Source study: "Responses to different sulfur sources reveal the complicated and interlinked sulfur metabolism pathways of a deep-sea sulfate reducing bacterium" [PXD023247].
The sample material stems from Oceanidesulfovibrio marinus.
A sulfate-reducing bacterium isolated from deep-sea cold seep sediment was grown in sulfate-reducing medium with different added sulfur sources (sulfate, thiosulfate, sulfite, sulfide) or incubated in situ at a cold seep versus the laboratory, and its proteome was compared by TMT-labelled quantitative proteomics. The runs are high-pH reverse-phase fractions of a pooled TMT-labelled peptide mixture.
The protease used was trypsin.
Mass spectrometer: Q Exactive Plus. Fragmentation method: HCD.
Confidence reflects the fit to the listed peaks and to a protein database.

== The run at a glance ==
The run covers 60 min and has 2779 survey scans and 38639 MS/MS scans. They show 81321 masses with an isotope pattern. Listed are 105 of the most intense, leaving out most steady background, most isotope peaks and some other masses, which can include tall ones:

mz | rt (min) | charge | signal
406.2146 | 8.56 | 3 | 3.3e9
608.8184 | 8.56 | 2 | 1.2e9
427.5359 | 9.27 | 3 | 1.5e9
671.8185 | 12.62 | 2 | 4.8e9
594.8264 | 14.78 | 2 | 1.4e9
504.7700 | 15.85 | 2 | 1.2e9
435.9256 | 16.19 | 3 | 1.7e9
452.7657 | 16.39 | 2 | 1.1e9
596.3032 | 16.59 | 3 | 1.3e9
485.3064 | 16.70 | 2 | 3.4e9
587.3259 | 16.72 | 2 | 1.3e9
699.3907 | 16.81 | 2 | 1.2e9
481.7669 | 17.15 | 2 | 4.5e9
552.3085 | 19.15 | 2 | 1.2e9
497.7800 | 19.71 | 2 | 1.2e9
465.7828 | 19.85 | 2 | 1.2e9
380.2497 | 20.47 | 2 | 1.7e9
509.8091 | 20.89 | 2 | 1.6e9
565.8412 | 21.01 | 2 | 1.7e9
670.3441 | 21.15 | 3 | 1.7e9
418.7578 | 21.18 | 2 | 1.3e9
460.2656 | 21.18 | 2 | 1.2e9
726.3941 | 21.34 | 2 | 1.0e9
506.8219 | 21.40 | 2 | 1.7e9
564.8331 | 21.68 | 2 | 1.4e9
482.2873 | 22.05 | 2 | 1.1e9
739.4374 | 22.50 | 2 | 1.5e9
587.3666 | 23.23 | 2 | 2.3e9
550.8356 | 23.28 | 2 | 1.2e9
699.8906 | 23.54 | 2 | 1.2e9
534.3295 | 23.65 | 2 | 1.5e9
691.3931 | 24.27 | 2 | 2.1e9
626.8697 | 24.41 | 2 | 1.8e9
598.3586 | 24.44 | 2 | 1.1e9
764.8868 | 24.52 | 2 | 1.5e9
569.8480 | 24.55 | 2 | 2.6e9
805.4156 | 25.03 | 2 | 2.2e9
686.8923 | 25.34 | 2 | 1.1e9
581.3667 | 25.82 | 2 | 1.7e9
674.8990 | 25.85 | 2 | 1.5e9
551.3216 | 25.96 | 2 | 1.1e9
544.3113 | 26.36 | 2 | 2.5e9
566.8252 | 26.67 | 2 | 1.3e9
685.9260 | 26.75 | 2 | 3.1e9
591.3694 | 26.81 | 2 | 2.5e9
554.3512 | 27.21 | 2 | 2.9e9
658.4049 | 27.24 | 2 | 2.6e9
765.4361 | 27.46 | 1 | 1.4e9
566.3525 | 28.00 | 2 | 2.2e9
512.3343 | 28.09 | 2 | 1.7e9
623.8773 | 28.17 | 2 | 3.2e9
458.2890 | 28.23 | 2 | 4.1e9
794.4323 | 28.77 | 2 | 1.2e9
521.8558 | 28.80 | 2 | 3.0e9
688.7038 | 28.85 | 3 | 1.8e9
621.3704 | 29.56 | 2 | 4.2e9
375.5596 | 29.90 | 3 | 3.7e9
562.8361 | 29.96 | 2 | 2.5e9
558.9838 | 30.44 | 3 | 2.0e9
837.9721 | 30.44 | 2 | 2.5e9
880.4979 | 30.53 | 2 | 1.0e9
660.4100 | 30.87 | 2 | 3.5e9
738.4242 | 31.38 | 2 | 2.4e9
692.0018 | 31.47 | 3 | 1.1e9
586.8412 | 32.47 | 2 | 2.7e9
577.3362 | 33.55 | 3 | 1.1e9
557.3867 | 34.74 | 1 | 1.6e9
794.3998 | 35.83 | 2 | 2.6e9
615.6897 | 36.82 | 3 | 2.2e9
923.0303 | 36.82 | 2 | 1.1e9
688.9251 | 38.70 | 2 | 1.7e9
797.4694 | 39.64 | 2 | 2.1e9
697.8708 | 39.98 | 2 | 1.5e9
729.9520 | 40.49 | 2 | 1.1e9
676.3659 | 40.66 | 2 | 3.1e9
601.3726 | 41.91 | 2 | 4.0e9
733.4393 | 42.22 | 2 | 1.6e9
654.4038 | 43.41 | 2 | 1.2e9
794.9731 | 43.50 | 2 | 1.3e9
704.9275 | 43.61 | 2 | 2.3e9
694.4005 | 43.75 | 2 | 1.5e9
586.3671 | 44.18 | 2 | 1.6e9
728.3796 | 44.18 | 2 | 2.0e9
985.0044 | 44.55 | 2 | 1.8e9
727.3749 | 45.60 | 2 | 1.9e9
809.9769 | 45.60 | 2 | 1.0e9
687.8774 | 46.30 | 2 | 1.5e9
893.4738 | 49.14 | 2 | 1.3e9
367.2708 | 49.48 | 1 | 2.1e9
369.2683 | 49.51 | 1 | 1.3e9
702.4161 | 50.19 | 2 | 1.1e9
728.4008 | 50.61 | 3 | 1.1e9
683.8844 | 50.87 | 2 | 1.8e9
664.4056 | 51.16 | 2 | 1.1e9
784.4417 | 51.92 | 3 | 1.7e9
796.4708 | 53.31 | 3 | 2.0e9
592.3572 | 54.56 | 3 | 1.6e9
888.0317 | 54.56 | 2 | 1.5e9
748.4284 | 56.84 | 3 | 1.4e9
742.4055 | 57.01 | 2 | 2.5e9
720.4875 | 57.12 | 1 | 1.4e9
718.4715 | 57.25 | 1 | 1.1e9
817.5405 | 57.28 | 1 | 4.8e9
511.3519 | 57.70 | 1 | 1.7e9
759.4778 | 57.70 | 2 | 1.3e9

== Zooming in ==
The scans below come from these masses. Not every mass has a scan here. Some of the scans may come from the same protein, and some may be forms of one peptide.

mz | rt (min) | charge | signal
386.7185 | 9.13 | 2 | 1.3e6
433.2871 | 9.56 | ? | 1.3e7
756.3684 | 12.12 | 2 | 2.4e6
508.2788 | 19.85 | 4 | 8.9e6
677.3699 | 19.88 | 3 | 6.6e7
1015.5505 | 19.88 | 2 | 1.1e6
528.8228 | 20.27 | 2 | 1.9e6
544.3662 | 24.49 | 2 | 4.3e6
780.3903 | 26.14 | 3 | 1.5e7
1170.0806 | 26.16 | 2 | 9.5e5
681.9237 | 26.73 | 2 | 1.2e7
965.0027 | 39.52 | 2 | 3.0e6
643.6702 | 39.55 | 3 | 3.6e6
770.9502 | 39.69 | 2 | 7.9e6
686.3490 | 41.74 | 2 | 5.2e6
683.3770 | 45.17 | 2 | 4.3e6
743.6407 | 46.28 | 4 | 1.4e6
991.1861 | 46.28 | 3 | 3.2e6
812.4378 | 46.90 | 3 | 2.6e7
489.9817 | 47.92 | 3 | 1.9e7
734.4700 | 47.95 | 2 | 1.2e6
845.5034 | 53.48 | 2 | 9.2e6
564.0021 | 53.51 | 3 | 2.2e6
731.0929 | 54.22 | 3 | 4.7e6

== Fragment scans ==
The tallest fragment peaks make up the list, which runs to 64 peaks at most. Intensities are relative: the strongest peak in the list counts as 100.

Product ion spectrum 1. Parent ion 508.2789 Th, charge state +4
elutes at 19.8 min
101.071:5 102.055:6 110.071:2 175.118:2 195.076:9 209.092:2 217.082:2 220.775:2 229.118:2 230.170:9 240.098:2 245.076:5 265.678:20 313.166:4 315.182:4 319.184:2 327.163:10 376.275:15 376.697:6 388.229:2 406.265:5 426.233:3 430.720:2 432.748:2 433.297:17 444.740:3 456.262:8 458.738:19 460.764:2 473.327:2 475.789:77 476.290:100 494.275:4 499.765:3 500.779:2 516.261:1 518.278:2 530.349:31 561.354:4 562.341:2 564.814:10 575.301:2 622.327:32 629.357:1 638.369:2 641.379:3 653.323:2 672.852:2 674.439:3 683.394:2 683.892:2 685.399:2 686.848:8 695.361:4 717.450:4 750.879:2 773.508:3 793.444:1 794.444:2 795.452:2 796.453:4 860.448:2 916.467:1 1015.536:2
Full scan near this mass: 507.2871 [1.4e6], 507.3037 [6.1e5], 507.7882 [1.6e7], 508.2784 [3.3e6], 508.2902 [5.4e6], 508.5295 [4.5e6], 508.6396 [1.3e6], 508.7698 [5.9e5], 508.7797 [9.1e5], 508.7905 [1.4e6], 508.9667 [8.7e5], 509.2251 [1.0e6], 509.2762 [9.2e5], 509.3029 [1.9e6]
Sequence: [+229.1629]-RQDGTEVLDEQPGK[+229.1629]
Reliability: 99%
Peak identities:
* 376.275 = y1
* 433.297 = y2
* 530.349 = y3
* 265.678 = y3 2+
* 629.357 = b3
* 315.182 = b3 2+
* 916.467 = b6
* 458.738 = b6 2+
* 1015.536 = b7
* 564.814 = b8 2+
* 622.327 = b9 2+
* 686.848 = b10 2+
* 750.879 = b11 2+
* 641.379 = y4-NH3
* 101.071 = imm Q
* 102.055 = imm E
* 230.170 = cleaved tag

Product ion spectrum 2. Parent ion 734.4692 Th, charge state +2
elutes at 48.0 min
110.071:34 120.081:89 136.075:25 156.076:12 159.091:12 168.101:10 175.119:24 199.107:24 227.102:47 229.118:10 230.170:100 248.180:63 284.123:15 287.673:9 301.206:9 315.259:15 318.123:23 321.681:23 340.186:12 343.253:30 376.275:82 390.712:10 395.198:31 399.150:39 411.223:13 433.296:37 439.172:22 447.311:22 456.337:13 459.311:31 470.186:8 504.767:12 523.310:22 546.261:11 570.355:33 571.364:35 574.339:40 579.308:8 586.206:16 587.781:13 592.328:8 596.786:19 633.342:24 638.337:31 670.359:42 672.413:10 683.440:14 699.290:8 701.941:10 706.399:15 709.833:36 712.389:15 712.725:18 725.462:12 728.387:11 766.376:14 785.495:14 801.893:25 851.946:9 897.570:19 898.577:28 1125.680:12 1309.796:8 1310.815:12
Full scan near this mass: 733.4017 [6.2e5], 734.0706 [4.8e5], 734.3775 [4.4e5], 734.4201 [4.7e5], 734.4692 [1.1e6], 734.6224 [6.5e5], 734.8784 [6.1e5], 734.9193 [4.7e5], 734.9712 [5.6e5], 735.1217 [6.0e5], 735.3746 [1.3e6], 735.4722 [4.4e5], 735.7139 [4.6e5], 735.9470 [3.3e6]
Sequence: [+229.1629]-ILDTLLHGK[+229.1629]
Reliability: 99%
Peak identities:
* 376.275 = y1
* 433.296 = y2
* 570.355 = y3
* 683.440 = y4
* 897.570 = y6
* 1125.680 = y8
* 343.253 = b1
* 456.337 = b2
* 571.364 = b3
* 672.413 = b4
* 785.495 = b5
* 898.577 = b6
* 315.259 = a1
* 725.462 = precursor-H2O 2+
* 110.071 = imm H
* 230.170 = cleaved tag

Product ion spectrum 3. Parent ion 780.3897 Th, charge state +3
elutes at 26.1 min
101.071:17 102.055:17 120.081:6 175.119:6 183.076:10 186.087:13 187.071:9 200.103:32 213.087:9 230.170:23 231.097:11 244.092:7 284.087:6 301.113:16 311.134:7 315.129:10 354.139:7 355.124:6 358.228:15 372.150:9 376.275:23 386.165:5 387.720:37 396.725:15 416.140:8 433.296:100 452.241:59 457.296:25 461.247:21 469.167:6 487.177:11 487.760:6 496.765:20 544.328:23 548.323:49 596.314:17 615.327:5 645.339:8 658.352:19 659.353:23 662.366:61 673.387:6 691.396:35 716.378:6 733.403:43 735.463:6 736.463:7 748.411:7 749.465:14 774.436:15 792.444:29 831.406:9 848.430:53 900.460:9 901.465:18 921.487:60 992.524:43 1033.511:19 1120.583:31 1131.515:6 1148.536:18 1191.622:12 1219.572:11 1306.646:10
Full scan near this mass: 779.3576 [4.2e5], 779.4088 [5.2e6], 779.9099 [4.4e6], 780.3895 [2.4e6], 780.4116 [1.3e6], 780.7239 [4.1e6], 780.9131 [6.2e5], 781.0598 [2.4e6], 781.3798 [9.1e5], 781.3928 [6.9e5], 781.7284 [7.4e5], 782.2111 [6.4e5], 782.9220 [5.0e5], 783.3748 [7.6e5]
Sequence: [+229.1629]-QVSFTEAQADGQDANDGK[+229.1629]
Reliability: 99%
Peak identities:
* 376.275 = y1
* 433.296 = y2
* 548.323 = y3
* 662.366 = y4
* 733.403 = y5
* 848.430 = y6
* 1033.511 = y8
* 1148.536 = y9
* 1219.572 = y10
* 358.228 = b1
* 457.296 = b2
* 544.328 = b3
* 691.396 = b4
* 792.444 = b5
* 921.487 = b6
* 992.524 = b7
* 1120.583 = b8
* 1191.622 = b9
* 1306.646 = b10
* 645.339 = y4-NH3
* 716.378 = y5-NH3
* 831.406 = y6-NH3
* 1131.515 = y9-NH3
* 673.387 = b4-H2O
* 774.436 = b5-H2O
* 186.087 = int GQ
* 187.071 = int AD
* 200.103 = int AQ
* 213.087 = int TE-H2O
* 231.097 = int TE
* 244.092 = int QD
* 301.113 = int DGQ
* 315.129 = int QAD
* 372.150 = int QADG
* 386.165 = int AQAD
* 416.140 = int DGQD
* 101.071 = imm Q
* 102.055 = imm E
* 120.081 = imm F
* 230.170 = cleaved tag

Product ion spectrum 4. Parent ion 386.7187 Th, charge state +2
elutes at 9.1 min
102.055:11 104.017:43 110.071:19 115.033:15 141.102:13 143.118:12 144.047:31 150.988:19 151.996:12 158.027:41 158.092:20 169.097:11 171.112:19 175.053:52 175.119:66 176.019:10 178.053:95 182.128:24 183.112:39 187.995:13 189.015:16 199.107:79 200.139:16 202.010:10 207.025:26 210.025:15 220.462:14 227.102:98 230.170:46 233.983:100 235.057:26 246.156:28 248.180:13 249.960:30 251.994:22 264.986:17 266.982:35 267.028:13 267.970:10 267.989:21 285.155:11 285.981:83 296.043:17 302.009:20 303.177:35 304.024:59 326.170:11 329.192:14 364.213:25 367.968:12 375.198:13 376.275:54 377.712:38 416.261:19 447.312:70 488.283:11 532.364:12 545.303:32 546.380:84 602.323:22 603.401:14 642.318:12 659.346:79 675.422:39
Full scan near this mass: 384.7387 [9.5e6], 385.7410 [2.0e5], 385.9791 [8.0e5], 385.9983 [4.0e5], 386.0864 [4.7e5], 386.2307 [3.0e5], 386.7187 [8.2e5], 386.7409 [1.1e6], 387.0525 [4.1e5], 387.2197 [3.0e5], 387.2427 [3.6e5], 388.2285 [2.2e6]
Sequence: IGNLEAR
Reliability: 99%
Peak identities:
* 175.119 = y1
* 246.156 = y2
* 375.198 = y3
* 488.283 = y4
* 602.323 = y5
* 659.346 = y6
* 171.112 = b2
* 285.155 = b3
* 158.092 = y1-NH3
* 642.318 = y6-NH3
* 143.118 = a2
* 377.712 = precursor-H2O 2+
* 102.055 = imm E

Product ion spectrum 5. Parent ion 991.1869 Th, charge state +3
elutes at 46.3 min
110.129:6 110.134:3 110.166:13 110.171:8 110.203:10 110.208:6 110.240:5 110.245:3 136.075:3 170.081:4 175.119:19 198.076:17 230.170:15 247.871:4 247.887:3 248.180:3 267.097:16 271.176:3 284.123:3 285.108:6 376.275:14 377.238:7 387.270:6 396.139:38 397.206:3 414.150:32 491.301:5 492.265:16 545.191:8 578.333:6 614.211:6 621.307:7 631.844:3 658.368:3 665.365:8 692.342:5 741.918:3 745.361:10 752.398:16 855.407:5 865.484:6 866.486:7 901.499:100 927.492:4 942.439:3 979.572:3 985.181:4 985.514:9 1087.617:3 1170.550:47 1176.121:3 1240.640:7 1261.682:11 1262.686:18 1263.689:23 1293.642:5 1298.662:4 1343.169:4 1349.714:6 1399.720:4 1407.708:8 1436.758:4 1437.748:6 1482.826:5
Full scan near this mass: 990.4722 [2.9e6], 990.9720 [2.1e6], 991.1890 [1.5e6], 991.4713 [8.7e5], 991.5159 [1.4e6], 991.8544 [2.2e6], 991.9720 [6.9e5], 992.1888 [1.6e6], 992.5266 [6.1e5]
Sequence: [+229.1629]-FDEAYSIDYRPGQIGTGVVASEVIR
Reliability: 90%
Peak identities:
* 175.119 = y1
* 387.270 = y3
* 1087.617 = y11
* 1482.826 = y15
* 741.918 = y15 2+
* 901.499 = y17 2+
* 1176.121 = y22 2+
* 1240.640 = y23 2+
* 377.238 = b1
* 492.265 = b2
* 621.307 = b3
* 692.342 = b4
* 855.407 = b5
* 942.439 = b6
* 1170.550 = b8
* 745.361 = b10 2+
* 271.176 = y2-NH3
* 985.181 = precursor-H2O 3+
* 985.514 = precursor-NH3 3+
* 136.075 = imm Y
* 230.170 = cleaved tag

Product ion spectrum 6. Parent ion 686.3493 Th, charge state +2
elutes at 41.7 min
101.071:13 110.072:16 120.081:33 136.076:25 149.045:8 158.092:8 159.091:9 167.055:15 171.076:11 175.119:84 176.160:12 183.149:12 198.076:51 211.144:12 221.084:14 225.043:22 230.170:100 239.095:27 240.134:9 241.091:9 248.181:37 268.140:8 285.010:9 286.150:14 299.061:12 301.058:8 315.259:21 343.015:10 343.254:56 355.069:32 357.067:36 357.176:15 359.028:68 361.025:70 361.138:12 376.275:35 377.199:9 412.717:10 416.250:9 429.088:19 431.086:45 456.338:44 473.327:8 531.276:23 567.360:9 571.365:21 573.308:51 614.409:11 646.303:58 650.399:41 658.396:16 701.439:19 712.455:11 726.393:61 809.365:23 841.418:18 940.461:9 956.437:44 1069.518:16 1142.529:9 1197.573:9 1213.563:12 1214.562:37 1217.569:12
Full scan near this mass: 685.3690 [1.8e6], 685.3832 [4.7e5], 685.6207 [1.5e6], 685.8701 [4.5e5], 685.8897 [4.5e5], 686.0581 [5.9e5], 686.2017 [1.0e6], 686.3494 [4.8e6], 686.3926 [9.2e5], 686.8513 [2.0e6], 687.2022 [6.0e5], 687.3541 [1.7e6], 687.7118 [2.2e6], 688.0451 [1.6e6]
Sequence: [+229.1629]-WDDYFIQR
Reliability: 99%
Peak identities:
* 175.119 = y1
* 726.393 = y5
* 841.418 = y6
* 416.250 = b1
* 531.276 = b2
* 646.303 = b3
* 809.365 = b4
* 956.437 = b5
* 1069.518 = b6
* 1197.573 = b7
* 158.092 = y1-NH3
* 286.150 = y2-NH3
* 101.071 = imm Q
* 120.081 = imm F
* 136.076 = imm Y
* 159.091 = imm W
* 230.170 = cleaved tag

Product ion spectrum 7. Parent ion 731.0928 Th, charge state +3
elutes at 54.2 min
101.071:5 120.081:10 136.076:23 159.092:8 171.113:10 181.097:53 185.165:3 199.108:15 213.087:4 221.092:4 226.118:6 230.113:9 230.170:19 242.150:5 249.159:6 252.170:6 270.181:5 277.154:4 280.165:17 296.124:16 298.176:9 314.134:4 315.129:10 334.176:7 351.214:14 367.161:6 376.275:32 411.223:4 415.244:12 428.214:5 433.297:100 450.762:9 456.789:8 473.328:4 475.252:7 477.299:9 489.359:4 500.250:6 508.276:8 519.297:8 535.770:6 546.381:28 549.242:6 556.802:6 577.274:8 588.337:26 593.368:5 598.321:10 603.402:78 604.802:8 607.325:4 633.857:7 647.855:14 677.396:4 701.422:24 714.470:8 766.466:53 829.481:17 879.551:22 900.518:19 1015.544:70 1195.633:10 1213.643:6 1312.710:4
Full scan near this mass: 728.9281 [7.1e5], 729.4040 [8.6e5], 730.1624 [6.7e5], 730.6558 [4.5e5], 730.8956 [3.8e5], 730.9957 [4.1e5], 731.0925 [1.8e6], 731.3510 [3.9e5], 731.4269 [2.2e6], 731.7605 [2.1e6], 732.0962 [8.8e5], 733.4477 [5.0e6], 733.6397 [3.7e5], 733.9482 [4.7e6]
Sequence: [+229.1629]-NMLLQADPTVIYGLGK[+229.1629]
Reliability: 99%
Peak identities:
* 376.275 = y1
* 433.297 = y2
* 546.381 = y3
* 603.402 = y4
* 766.466 = y5
* 879.551 = y6
* 475.252 = b2
* 588.337 = b3
* 701.422 = b4
* 829.481 = b5
* 900.518 = b6
* 1015.544 = b7
* 1213.643 = b9
* 1312.710 = b10
* 1195.633 = b9-H2O
* 171.113 = int GL
* 181.097 = int PT-H2O
* 199.108 = int PT
* 213.087 = int DP
* 221.092 = int YG
* 242.150 = int LQ
* 249.159 = int IY-CO
* 277.154 = int IY
* 280.165 = int PTV-H2O
* 296.124 = int DPT-H2O
* 298.176 = int PTV
* 314.134 = int DPT
* 315.129 = int QAD
* 334.176 = int IYG
* 428.214 = int LQAD
* 101.071 = imm Q
* 136.076 = imm Y
* 230.170 = cleaved tag

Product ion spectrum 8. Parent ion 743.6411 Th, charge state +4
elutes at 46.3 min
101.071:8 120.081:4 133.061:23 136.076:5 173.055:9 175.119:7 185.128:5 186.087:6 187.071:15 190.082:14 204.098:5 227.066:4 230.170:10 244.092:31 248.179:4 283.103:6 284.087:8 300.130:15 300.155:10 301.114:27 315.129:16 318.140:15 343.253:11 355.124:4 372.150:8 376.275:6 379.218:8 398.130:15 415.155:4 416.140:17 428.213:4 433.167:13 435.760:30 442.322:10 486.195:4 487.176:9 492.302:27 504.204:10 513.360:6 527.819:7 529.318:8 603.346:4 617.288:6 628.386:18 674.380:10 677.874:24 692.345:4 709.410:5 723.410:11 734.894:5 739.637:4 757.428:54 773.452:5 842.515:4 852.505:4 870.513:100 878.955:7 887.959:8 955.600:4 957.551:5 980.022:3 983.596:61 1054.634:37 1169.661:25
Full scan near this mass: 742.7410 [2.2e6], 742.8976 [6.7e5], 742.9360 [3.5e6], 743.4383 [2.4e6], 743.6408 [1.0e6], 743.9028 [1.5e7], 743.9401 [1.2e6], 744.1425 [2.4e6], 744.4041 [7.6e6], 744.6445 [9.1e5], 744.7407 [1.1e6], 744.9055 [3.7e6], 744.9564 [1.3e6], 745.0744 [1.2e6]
Sequence: [+229.1629]-FDEAYSIDYRPGQIGTGVVASEVIR
Reliability: 60%
Peak identities:
* 175.119 = y1
* 603.346 = y5
* 674.380 = y6
* 773.452 = y7
* 692.345 = b4
* 101.071 = imm Q
* 120.081 = imm F
* 136.076 = imm Y
* 230.170 = cleaved tag

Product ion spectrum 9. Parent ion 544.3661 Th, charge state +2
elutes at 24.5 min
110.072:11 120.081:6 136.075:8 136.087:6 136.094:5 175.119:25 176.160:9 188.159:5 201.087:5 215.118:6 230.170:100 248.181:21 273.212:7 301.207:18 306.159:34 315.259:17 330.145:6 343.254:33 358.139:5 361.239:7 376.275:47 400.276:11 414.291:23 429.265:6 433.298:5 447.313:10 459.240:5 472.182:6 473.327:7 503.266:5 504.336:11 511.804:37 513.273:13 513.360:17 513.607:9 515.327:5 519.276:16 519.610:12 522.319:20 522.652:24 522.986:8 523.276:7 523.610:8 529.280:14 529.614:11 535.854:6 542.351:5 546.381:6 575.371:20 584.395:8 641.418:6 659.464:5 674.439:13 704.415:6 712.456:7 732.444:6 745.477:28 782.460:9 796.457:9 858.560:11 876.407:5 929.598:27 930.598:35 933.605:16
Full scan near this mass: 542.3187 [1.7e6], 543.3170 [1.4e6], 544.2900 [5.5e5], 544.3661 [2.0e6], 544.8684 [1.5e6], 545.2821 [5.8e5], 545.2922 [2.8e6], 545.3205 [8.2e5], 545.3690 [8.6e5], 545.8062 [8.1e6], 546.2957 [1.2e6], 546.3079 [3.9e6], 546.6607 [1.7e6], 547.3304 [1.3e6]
Sequence: none found

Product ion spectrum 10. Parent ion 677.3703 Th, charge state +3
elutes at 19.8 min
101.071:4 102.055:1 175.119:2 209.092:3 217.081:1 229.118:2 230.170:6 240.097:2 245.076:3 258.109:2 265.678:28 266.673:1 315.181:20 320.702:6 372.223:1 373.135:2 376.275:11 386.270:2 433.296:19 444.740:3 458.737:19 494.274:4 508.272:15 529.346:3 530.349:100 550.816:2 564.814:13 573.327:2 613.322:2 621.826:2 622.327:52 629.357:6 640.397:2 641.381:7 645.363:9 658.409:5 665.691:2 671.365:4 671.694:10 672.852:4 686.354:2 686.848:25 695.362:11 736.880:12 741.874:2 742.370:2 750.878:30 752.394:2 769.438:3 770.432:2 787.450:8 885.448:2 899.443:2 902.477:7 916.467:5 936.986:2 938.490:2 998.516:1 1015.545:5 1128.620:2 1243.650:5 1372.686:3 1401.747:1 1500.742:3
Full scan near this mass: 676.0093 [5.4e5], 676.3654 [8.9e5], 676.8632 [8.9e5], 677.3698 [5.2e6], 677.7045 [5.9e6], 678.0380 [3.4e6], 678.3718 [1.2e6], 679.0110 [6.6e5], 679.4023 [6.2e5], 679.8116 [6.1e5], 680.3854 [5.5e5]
Same neutral mass as scan 1, in a different charge state and at about the same time. The peaks in common include that scan's b8 2+, b9 2+, b10 2+, b11 2+, y1, y2, y3 and y3 2+.
Sequence: [+229.1629]-RQDGTEVLDEQPGK[+229.1629]
Reliability: 99%
Peak identities:
* 376.275 = y1
* 433.296 = y2
* 530.349 = y3
* 265.678 = y3 2+
* 658.409 = y4
* 787.450 = y5
* 902.477 = y6
* 1401.747 = y11
* 386.270 = b1
* 629.357 = b3
* 315.181 = b3 2+
* 916.467 = b6
* 458.737 = b6 2+
* 1015.545 = b7
* 508.272 = b7 2+
* 1128.620 = b8
* 564.814 = b8 2+
* 1243.650 = b9
* 622.327 = b9 2+
* 1372.686 = b10
* 686.848 = b10 2+
* 1500.742 = b11
* 750.878 = b11 2+
* 640.397 = y4-H2O
* 641.381 = y4-NH3
* 769.438 = y5-H2O
* 885.448 = y6-NH3
* 899.443 = b6-NH3
* 998.516 = b7-NH3
* 613.322 = b9-H2O 2+
* 741.874 = b11-H2O 2+
* 742.370 = b11-NH3 2+
* 671.365 = precursor-H2O 3+
* 671.694 = precursor-NH3 3+
* 217.081 = int DE-CO
* 229.118 = int EV
* 240.097 = int EQ-H2O
* 245.076 = int DE
* 258.109 = int EQ
* 373.135 = int DEQ
* 101.071 = imm Q
* 102.055 = imm E
* 230.170 = cleaved tag

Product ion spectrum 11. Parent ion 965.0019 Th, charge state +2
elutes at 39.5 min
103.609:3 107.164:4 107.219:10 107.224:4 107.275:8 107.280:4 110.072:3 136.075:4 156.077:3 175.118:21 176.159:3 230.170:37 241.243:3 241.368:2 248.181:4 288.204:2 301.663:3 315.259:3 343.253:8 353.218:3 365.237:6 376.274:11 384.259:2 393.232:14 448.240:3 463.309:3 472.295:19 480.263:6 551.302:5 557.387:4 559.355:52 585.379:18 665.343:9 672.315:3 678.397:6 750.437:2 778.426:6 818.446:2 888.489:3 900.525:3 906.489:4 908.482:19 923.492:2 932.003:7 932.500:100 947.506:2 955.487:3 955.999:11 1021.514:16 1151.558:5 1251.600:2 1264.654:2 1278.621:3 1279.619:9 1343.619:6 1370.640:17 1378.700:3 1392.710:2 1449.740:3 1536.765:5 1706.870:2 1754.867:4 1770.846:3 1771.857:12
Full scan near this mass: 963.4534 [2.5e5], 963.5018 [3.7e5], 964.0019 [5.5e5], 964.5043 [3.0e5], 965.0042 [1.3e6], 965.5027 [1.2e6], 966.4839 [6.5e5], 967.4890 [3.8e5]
Sequence: [+229.1629]-YSANIQDYAN[+0.9840]GTLIR
Reliability: 99%
Peak identities:
* 175.118 = y1
* 288.204 = y2
* 559.355 = y5
* 908.482 = y8
* 1151.558 = y10
* 1264.654 = y11
* 1378.700 = y12
* 1449.740 = y13
* 1536.765 = y14
* 393.232 = b1
* 480.263 = b2
* 551.302 = b3
* 665.343 = b4
* 778.426 = b5
* 906.489 = b6
* 1021.514 = b7
* 1370.640 = b10
* 1754.867 = b14
* 384.259 = y3-NH3
* 888.489 = b6-H2O
* 365.237 = a1
* 750.437 = a5
* 955.999 = precursor-H2O 2+
* 136.075 = imm Y
* 230.170 = cleaved tag

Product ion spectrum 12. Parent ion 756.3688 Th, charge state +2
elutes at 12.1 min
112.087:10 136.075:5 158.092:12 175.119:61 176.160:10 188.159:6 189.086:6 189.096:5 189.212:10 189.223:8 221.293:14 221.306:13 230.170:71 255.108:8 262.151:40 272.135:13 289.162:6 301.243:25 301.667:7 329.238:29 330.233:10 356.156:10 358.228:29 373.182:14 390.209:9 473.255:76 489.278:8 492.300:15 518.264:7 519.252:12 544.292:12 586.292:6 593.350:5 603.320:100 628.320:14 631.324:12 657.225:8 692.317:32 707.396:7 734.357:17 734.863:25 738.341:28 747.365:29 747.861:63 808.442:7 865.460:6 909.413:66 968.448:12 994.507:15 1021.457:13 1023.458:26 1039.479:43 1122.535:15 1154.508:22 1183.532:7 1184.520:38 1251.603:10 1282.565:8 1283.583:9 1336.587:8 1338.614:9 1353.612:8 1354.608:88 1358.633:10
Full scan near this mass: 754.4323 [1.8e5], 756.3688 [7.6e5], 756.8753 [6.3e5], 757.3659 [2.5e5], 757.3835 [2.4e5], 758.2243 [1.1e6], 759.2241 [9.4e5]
Sequence: [+229.1629]-QN[+0.9840]ASYDNVTNR
Reliability: 99%
Peak identities:
* 175.119 = y1
* 289.162 = y2
* 390.209 = y3
* 489.278 = y4
* 603.320 = y5
* 968.448 = y8
* 1039.479 = y9
* 1154.508 = y10
* 358.228 = b1
* 473.255 = b2
* 544.292 = b3
* 631.324 = b4
* 909.413 = b6
* 1023.458 = b7
* 1122.535 = b8
* 158.092 = y1-NH3
* 272.135 = y2-NH3
* 373.182 = y3-NH3
* 586.292 = y5-NH3
* 330.233 = a1
* 747.365 = precursor-H2O 2+
* 747.861 = precursor-NH3 2+
* 112.087 = imm R-NH3
* 136.075 = imm Y
* 230.170 = cleaved tag

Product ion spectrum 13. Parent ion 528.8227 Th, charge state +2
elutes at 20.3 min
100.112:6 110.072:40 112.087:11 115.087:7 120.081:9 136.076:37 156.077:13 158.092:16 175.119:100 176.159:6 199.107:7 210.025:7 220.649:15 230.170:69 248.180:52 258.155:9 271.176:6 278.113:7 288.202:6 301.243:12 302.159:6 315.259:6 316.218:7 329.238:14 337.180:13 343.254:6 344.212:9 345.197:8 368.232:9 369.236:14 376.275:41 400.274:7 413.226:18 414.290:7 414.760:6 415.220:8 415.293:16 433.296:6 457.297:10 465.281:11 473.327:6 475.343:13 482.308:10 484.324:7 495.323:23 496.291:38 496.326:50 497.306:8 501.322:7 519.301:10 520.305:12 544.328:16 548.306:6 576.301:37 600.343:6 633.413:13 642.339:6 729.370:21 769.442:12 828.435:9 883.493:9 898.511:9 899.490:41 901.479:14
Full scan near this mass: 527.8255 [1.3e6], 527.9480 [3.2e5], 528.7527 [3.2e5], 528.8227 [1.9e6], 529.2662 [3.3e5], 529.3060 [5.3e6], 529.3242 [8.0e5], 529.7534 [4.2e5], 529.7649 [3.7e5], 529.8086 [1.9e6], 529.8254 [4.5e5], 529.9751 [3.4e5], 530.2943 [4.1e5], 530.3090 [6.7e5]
Sequence: [+229.1629]-NISPQIR
Reliability: 95%
Peak identities:
* 175.119 = y1
* 288.202 = y2
* 600.343 = y5
* 344.212 = b1
* 457.297 = b2
* 544.328 = b3
* 769.442 = b5
* 158.092 = y1-NH3
* 271.176 = y2-NH3
* 496.291 = y4-NH3
* 316.218 = a1
* 520.305 = precursor-NH3 2+
* 112.087 = imm R-NH3
* 230.170 = cleaved tag

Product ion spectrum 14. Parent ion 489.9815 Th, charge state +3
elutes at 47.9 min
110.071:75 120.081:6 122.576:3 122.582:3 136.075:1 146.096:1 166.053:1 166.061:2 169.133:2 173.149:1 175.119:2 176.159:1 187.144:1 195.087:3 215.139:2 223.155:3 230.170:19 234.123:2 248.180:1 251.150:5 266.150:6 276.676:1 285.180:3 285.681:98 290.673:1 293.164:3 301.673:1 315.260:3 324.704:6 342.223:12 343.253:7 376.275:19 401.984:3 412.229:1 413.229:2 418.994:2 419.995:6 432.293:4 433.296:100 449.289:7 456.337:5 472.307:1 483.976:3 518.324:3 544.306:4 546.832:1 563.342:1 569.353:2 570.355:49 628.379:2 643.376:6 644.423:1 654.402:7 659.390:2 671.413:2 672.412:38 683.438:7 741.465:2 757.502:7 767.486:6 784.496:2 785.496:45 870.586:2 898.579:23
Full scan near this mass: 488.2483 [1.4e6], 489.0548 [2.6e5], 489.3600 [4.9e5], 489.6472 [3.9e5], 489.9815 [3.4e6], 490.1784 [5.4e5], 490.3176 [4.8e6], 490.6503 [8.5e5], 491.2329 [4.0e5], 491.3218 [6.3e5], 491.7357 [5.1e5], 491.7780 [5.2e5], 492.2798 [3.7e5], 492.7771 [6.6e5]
Same neutral mass as scan 2, in a different charge state and at about the same time. The peaks in common include that scan's b2, b4, b5, b6, y1, y2, y3 and y4.
Sequence: [+229.1629]-ILDTLLHGK[+229.1629]
Reliability: 99%
Peak identities:
* 376.275 = y1
* 433.296 = y2
* 570.355 = y3
* 285.681 = y3 2+
* 683.438 = y4
* 342.223 = y4 2+
* 449.289 = y6 2+
* 563.342 = y8 2+
* 343.253 = b1
* 456.337 = b2
* 672.412 = b4
* 785.496 = b5
* 898.579 = b6
* 518.324 = b7 2+
* 546.832 = b8 2+
* 654.402 = b4-H2O
* 767.486 = b5-H2O
* 315.260 = a1
* 757.502 = a5
* 870.586 = a6
* 483.976 = precursor-H2O 3+
* 187.144 = int TL-CO
* 195.087 = int HG
* 215.139 = int TL
* 223.155 = int LH-CO
* 251.150 = int LH
* 110.071 = imm H
* 230.170 = cleaved tag

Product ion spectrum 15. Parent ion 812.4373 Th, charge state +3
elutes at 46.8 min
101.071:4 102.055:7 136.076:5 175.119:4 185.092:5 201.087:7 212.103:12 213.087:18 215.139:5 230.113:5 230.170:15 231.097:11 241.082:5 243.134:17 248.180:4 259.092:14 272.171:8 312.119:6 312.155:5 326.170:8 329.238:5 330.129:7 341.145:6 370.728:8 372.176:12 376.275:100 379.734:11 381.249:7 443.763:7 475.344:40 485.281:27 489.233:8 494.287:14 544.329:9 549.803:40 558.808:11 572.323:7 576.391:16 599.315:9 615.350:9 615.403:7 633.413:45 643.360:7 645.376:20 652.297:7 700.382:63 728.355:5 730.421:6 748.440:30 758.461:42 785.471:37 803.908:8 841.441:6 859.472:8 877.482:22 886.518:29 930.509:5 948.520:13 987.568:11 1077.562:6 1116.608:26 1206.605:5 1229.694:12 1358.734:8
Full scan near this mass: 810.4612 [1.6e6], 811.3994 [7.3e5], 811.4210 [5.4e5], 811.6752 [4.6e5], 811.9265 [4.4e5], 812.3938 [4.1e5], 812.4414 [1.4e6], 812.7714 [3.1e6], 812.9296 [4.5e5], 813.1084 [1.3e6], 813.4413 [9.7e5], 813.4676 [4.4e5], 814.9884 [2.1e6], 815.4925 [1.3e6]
Sequence: [+229.1629]-VSQTIQTELEEAEDGTVK[+229.1629]
Reliability: 99%
Peak identities:
* 376.275 = y1
* 475.344 = y2
* 576.391 = y3
* 633.413 = y4
* 748.440 = y5
* 877.482 = y6
* 948.520 = y7
* 1077.562 = y8
* 1206.605 = y9
* 329.238 = b1
* 544.329 = b3
* 645.376 = b4
* 758.461 = b5
* 886.518 = b6
* 987.568 = b7
* 1116.608 = b8
* 1229.694 = b9
* 1358.734 = b10
* 615.403 = y4-H2O
* 859.472 = y6-H2O
* 930.509 = y7-H2O
* 201.087 = int EA
* 212.103 = int QT-H2O
* 213.087 = int TE-H2O
* 215.139 = int TI
* 230.113 = int QT
* 231.097 = int TE
* 241.082 = int EE-H2O
* 243.134 = int EL
* 259.092 = int EE
* 312.119 = int EEA-H2O
* 330.129 = int EEA
* 372.176 = int ELE
* 101.071 = imm Q
* 102.055 = imm E
* 230.170 = cleaved tag

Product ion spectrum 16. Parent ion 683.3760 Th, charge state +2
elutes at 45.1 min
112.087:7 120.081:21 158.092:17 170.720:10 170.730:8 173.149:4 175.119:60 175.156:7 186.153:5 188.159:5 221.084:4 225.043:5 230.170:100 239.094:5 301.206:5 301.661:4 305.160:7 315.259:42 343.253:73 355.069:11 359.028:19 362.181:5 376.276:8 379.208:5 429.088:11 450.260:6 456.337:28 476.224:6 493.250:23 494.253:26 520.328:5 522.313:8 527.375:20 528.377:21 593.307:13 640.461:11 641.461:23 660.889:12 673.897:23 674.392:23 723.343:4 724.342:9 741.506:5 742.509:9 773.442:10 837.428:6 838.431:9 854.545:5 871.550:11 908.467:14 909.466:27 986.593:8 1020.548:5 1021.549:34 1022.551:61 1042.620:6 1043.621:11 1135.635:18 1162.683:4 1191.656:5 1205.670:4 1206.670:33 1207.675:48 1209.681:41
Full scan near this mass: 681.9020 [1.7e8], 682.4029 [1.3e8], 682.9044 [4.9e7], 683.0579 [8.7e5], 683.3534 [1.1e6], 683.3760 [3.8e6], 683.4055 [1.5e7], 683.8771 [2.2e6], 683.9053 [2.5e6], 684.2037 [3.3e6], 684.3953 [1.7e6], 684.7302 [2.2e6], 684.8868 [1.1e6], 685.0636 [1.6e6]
Sequence: [+229.1629]-AMLIDMSSIR
Reliability: 45%
Peak identities:
* 175.119 = y1
* 593.307 = y5
* 301.206 = b1
* 773.442 = b5
* 158.092 = y1-NH3
* 112.087 = imm R-NH3
* 230.170 = cleaved tag
Probable second peptide in the scan: [+229.1629]-ILAITENGFR (2+), giving y3 379.208, b2 456.337, y4 493.250, b3 527.375, b4 640.461, y6 723.343, b5 741.506, y9 1020.548

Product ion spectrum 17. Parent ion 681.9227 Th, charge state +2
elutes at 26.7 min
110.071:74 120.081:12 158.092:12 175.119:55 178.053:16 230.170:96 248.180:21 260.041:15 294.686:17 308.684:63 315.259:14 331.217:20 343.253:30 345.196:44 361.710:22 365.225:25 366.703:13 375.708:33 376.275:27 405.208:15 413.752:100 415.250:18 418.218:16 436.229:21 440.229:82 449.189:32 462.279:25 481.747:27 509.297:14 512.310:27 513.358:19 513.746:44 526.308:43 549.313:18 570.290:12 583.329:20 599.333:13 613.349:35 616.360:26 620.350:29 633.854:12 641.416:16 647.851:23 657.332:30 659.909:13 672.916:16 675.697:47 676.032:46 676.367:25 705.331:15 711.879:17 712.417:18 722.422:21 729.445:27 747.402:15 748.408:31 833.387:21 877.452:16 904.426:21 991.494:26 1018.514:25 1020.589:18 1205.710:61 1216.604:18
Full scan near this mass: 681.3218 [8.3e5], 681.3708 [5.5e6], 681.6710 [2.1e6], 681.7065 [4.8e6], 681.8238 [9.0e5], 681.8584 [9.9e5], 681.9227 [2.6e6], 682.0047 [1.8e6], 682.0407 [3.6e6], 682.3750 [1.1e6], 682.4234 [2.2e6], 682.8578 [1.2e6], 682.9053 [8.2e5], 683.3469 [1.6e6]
Sequence: [+229.1629]-LGLQSGTTK[+229.1629]
Reliability: 90%
Peak identities:
* 376.275 = y1
* 722.422 = y5
* 1020.589 = y8
* 343.253 = b1
* 513.358 = b3
* 641.416 = b4
* 315.259 = a1
* 672.916 = precursor-H2O 2+
* 230.170 = cleaved tag
Probable second peptide in the scan: [+229.1629]-NAPTHEM[+15.9949]LAQASEWGR (3+), giving y1 175.119, b2 415.250, y3 418.218, b4 613.349, y6 705.331, y7 833.387, y8 904.426

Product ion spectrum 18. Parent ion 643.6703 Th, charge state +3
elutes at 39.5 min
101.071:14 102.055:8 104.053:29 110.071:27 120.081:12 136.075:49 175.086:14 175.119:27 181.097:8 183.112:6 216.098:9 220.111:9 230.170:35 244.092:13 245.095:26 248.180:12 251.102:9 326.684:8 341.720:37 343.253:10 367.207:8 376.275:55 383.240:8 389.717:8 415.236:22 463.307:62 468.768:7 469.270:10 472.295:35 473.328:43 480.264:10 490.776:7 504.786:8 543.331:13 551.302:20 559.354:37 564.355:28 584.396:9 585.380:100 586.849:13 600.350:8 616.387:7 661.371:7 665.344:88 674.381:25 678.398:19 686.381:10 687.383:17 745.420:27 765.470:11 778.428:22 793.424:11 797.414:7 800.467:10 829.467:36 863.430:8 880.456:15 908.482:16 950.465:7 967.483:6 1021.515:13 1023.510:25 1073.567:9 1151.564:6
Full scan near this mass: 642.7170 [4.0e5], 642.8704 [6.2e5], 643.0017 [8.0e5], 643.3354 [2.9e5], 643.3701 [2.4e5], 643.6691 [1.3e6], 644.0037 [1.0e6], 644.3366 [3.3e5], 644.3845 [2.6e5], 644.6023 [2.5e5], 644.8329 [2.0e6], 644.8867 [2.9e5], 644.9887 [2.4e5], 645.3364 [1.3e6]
The same neutral mass as scan 11, at another charge and at about the same time. Recurring here: scan 11's b3, b4, b5, b7, y1, y5, y8 and y10.
Sequence: [+229.1629]-YSANIQDYAN[+0.9840]GTLIR
Reliability: 99%
Peak identities:
* 175.119 = y1
* 559.354 = y5
* 674.381 = y6
* 745.420 = y7
* 908.482 = y8
* 1023.510 = y9
* 1151.564 = y10
* 480.264 = b2
* 551.302 = b3
* 665.344 = b4
* 778.428 = b5
* 1021.515 = b7
* 244.092 = int AN[+0.9840]G
* 101.071 = imm Q
* 136.075 = imm Y
* 230.170 = cleaved tag

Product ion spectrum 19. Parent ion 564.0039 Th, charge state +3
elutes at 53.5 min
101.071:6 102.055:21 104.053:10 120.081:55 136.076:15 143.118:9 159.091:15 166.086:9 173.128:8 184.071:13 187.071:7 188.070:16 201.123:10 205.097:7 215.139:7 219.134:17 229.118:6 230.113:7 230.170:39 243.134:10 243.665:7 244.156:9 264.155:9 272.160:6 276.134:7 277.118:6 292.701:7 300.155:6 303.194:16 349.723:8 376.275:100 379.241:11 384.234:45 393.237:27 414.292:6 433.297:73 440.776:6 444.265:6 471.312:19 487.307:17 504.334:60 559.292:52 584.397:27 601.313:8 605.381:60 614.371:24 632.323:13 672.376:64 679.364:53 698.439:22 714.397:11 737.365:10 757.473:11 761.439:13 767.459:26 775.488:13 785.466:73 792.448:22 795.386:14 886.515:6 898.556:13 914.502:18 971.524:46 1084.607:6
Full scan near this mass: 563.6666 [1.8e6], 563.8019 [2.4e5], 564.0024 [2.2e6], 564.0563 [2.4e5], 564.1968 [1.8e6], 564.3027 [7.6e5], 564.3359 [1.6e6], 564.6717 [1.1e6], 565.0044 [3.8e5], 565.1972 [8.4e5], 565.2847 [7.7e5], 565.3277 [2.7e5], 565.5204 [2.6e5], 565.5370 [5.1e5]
Sequence: [+229.1629]-AIGINSLLDMGK[+229.1629]
Reliability: 99%
Peak identities:
* 376.275 = y1
* 433.297 = y2
* 679.364 = y4
* 792.448 = y5
* 414.292 = b2
* 471.312 = b3
* 584.397 = b4
* 698.439 = b5
* 785.466 = b6
* 898.556 = b7
* 444.265 = y6-H2O 2+
* 767.459 = b6-H2O
* 757.473 = a6
* 104.053 = imm M
* 230.170 = cleaved tag

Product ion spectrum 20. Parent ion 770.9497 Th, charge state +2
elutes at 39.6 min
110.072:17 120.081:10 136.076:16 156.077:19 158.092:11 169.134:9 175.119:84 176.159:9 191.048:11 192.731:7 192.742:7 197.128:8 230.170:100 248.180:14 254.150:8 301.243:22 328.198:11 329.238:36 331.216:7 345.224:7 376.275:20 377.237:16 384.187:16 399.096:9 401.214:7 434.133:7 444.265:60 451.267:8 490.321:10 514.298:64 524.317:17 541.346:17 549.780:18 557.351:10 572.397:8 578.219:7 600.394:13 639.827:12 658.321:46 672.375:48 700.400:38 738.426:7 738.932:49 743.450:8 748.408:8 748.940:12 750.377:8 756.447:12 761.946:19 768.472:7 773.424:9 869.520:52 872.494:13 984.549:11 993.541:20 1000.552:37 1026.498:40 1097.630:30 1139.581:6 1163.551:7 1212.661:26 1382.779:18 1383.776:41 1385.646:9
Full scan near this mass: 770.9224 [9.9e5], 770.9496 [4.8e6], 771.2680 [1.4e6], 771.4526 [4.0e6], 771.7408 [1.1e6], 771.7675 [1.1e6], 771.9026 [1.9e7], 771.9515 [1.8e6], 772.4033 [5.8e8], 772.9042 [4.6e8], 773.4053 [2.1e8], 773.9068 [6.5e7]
Sequence: [+229.1629]-VDLDTVQPVGLR
Reliability: 99%
Peak identities:
* 175.119 = y1
* 345.224 = y3
* 541.346 = y5
* 768.472 = y7
* 869.520 = y8
* 984.549 = y9
* 1097.630 = y10
* 1212.661 = y11
* 329.238 = b1
* 444.265 = b2
* 557.351 = b3
* 672.375 = b4
* 773.424 = b5
* 872.494 = b6
* 1000.552 = b7
* 158.092 = y1-NH3
* 328.198 = y3-NH3
* 524.317 = y5-NH3
* 301.243 = a1
* 761.946 = precursor-H2O 2+
* 169.134 = int PV-CO
* 197.128 = int PV
* 254.150 = int PVG
* 230.170 = cleaved tag
Probable second peptide in the scan: [+229.1629]-FIEEYDLPER (2+), giving y3 401.214, b2 490.321, y4 514.298, b4 748.408, b6 1026.498, b7 1139.581, y9 1163.551

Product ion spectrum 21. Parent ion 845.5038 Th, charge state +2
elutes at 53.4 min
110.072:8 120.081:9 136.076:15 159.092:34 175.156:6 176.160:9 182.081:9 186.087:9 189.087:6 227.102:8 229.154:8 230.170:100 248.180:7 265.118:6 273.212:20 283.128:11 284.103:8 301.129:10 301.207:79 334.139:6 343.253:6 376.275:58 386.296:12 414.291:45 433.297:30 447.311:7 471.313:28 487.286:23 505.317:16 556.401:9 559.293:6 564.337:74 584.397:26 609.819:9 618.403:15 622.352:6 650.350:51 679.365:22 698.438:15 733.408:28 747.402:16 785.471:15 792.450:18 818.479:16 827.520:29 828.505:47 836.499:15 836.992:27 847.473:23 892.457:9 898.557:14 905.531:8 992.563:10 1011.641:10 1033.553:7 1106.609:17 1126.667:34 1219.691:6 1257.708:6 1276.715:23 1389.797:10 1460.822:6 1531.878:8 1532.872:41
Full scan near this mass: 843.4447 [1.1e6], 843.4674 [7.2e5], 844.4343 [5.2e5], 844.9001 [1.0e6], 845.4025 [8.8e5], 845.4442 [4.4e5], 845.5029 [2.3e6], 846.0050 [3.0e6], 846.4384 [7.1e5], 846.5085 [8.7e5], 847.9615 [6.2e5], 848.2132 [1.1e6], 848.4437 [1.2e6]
Same neutral mass as scan 19, in a different charge state and at about the same time. Shared peaks include that scan's b4, b5, b6, b7, y1, y2, y4 and y5.
Sequence: [+229.1629]-AIGINSLLDMGK[+229.1629]
Reliability: 99%
Peak identities:
* 376.275 = y1
* 433.297 = y2
* 564.337 = y3
* 679.365 = y4
* 792.450 = y5
* 905.531 = y6
* 992.563 = y7
* 1106.609 = y8
* 1219.691 = y9
* 1276.715 = y10
* 1389.797 = y11
* 301.207 = b1
* 414.291 = b2
* 471.313 = b3
* 584.397 = b4
* 698.438 = b5
* 785.471 = b6
* 898.557 = b7
* 1011.641 = b8
* 1126.667 = b9
* 1257.708 = b10
* 273.212 = a1
* 386.296 = a2
* 556.401 = a4
* 836.499 = precursor-H2O 2+
* 836.992 = precursor-NH3 2+
* 230.170 = cleaved tag

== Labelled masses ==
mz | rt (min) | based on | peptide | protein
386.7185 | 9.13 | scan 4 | IGNLEAR | Uncharacterized protein (A0ABX6NGH8)
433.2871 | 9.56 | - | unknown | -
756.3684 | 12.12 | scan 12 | [+229.1629]-QN[+0.9840]ASYDNVTNR | Uncharacterized protein (A0ABX6NGH8)
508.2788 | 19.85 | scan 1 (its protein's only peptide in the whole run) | [+229.1629]-RQDGTEVLDEQPGK[+229.1629] | Hydantoinase B/oxoprolinase family protein (A0ABX6NHM8) (rests on one peptide)
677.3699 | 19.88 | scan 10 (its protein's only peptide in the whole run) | [+229.1629]-RQDGTEVLDEQPGK[+229.1629] | Hydantoinase B/oxoprolinase family protein (A0ABX6NHM8) (rests on one peptide)
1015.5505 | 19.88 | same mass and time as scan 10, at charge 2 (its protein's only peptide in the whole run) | [+229.1629]-RQDGTEVLDEQPGK[+229.1629] | Hydantoinase B/oxoprolinase family protein (A0ABX6NHM8) (rests on one peptide)
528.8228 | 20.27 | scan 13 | [+229.1629]-NISPQIR | flgK
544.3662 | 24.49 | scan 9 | unknown | -
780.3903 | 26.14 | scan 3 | [+229.1629]-QVSFTEAQADGQDANDGK[+229.1629] | Uncharacterized protein (A0ABX6NGH8)
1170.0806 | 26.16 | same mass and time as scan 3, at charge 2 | [+229.1629]-QVSFTEAQADGQDANDGK[+229.1629] | Uncharacterized protein (A0ABX6NGH8)
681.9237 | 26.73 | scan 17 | [+229.1629]-LGLQSGTTK[+229.1629] | Uncharacterized protein (A0ABX6NGH8)
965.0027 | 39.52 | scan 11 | [+229.1629]-YSANIQDYAN[+0.9840]GTLIR | Uncharacterized protein (A0ABX6NGH8)
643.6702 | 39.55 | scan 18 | [+229.1629]-YSANIQDYAN[+0.9840]GTLIR | Uncharacterized protein (A0ABX6NGH8)
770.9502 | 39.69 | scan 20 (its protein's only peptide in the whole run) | [+229.1629]-VDLDTVQPVGLR | DUF1641 domain-containing protein (A0ABX6NCS0) (rests on one peptide)
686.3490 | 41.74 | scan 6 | [+229.1629]-WDDYFIQR | Mechanosensitive ion channel (A0A6P1ZDW5)
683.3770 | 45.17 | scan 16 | [+229.1629]-AMLIDMSSIR (only a guess) | Mechanosensitive ion channel (A0A6P1ZDW5), if the peptide is right
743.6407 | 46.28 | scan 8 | [+229.1629]-FDEAYSIDYRPGQIGTGVVASEVIR (uncertain) | flgK, if the peptide is right
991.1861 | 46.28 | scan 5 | [+229.1629]-FDEAYSIDYRPGQIGTGVVASEVIR | flgK
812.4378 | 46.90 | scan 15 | [+229.1629]-VSQTIQTELEEAEDGTVK[+229.1629] | Uncharacterized protein (A0ABX6NGH8)
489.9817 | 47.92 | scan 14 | [+229.1629]-ILDTLLHGK[+229.1629] | mltG
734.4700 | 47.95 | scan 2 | [+229.1629]-ILDTLLHGK[+229.1629] | mltG
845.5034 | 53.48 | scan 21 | [+229.1629]-AIGINSLLDMGK[+229.1629] | flgK
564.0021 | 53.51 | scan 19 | [+229.1629]-AIGINSLLDMGK[+229.1629] | flgK
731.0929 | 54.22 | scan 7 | [+229.1629]-NMLLQADPTVIYGLGK[+229.1629] | mltG

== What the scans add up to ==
- Scans 2, 7 and 14: 2 peptides of Endolytic murein transglycosylase (mltG, A0ABX6NL25). These scans cover residues 104-112 and 246-261 of its 342 residues.
- Scans 3, 4, 11, 12, 15, 17 and 18: 6 peptides of Uncharacterized protein (E8L03_09995, A0ABX6NGH8). These scans cover residues 79-87, 139-156, 224-238, 244-254, 259-265 and 292-309 of its 568 residues.
- Scans 5, 13, 19 and 21: 3 peptides of Flagellar hook-associated protein 1 (flgK, A0A6P1ZI35). These scans cover residues 2-13, 45-69 and 385-391 of its 725 residues. Scan 8 may belong here too.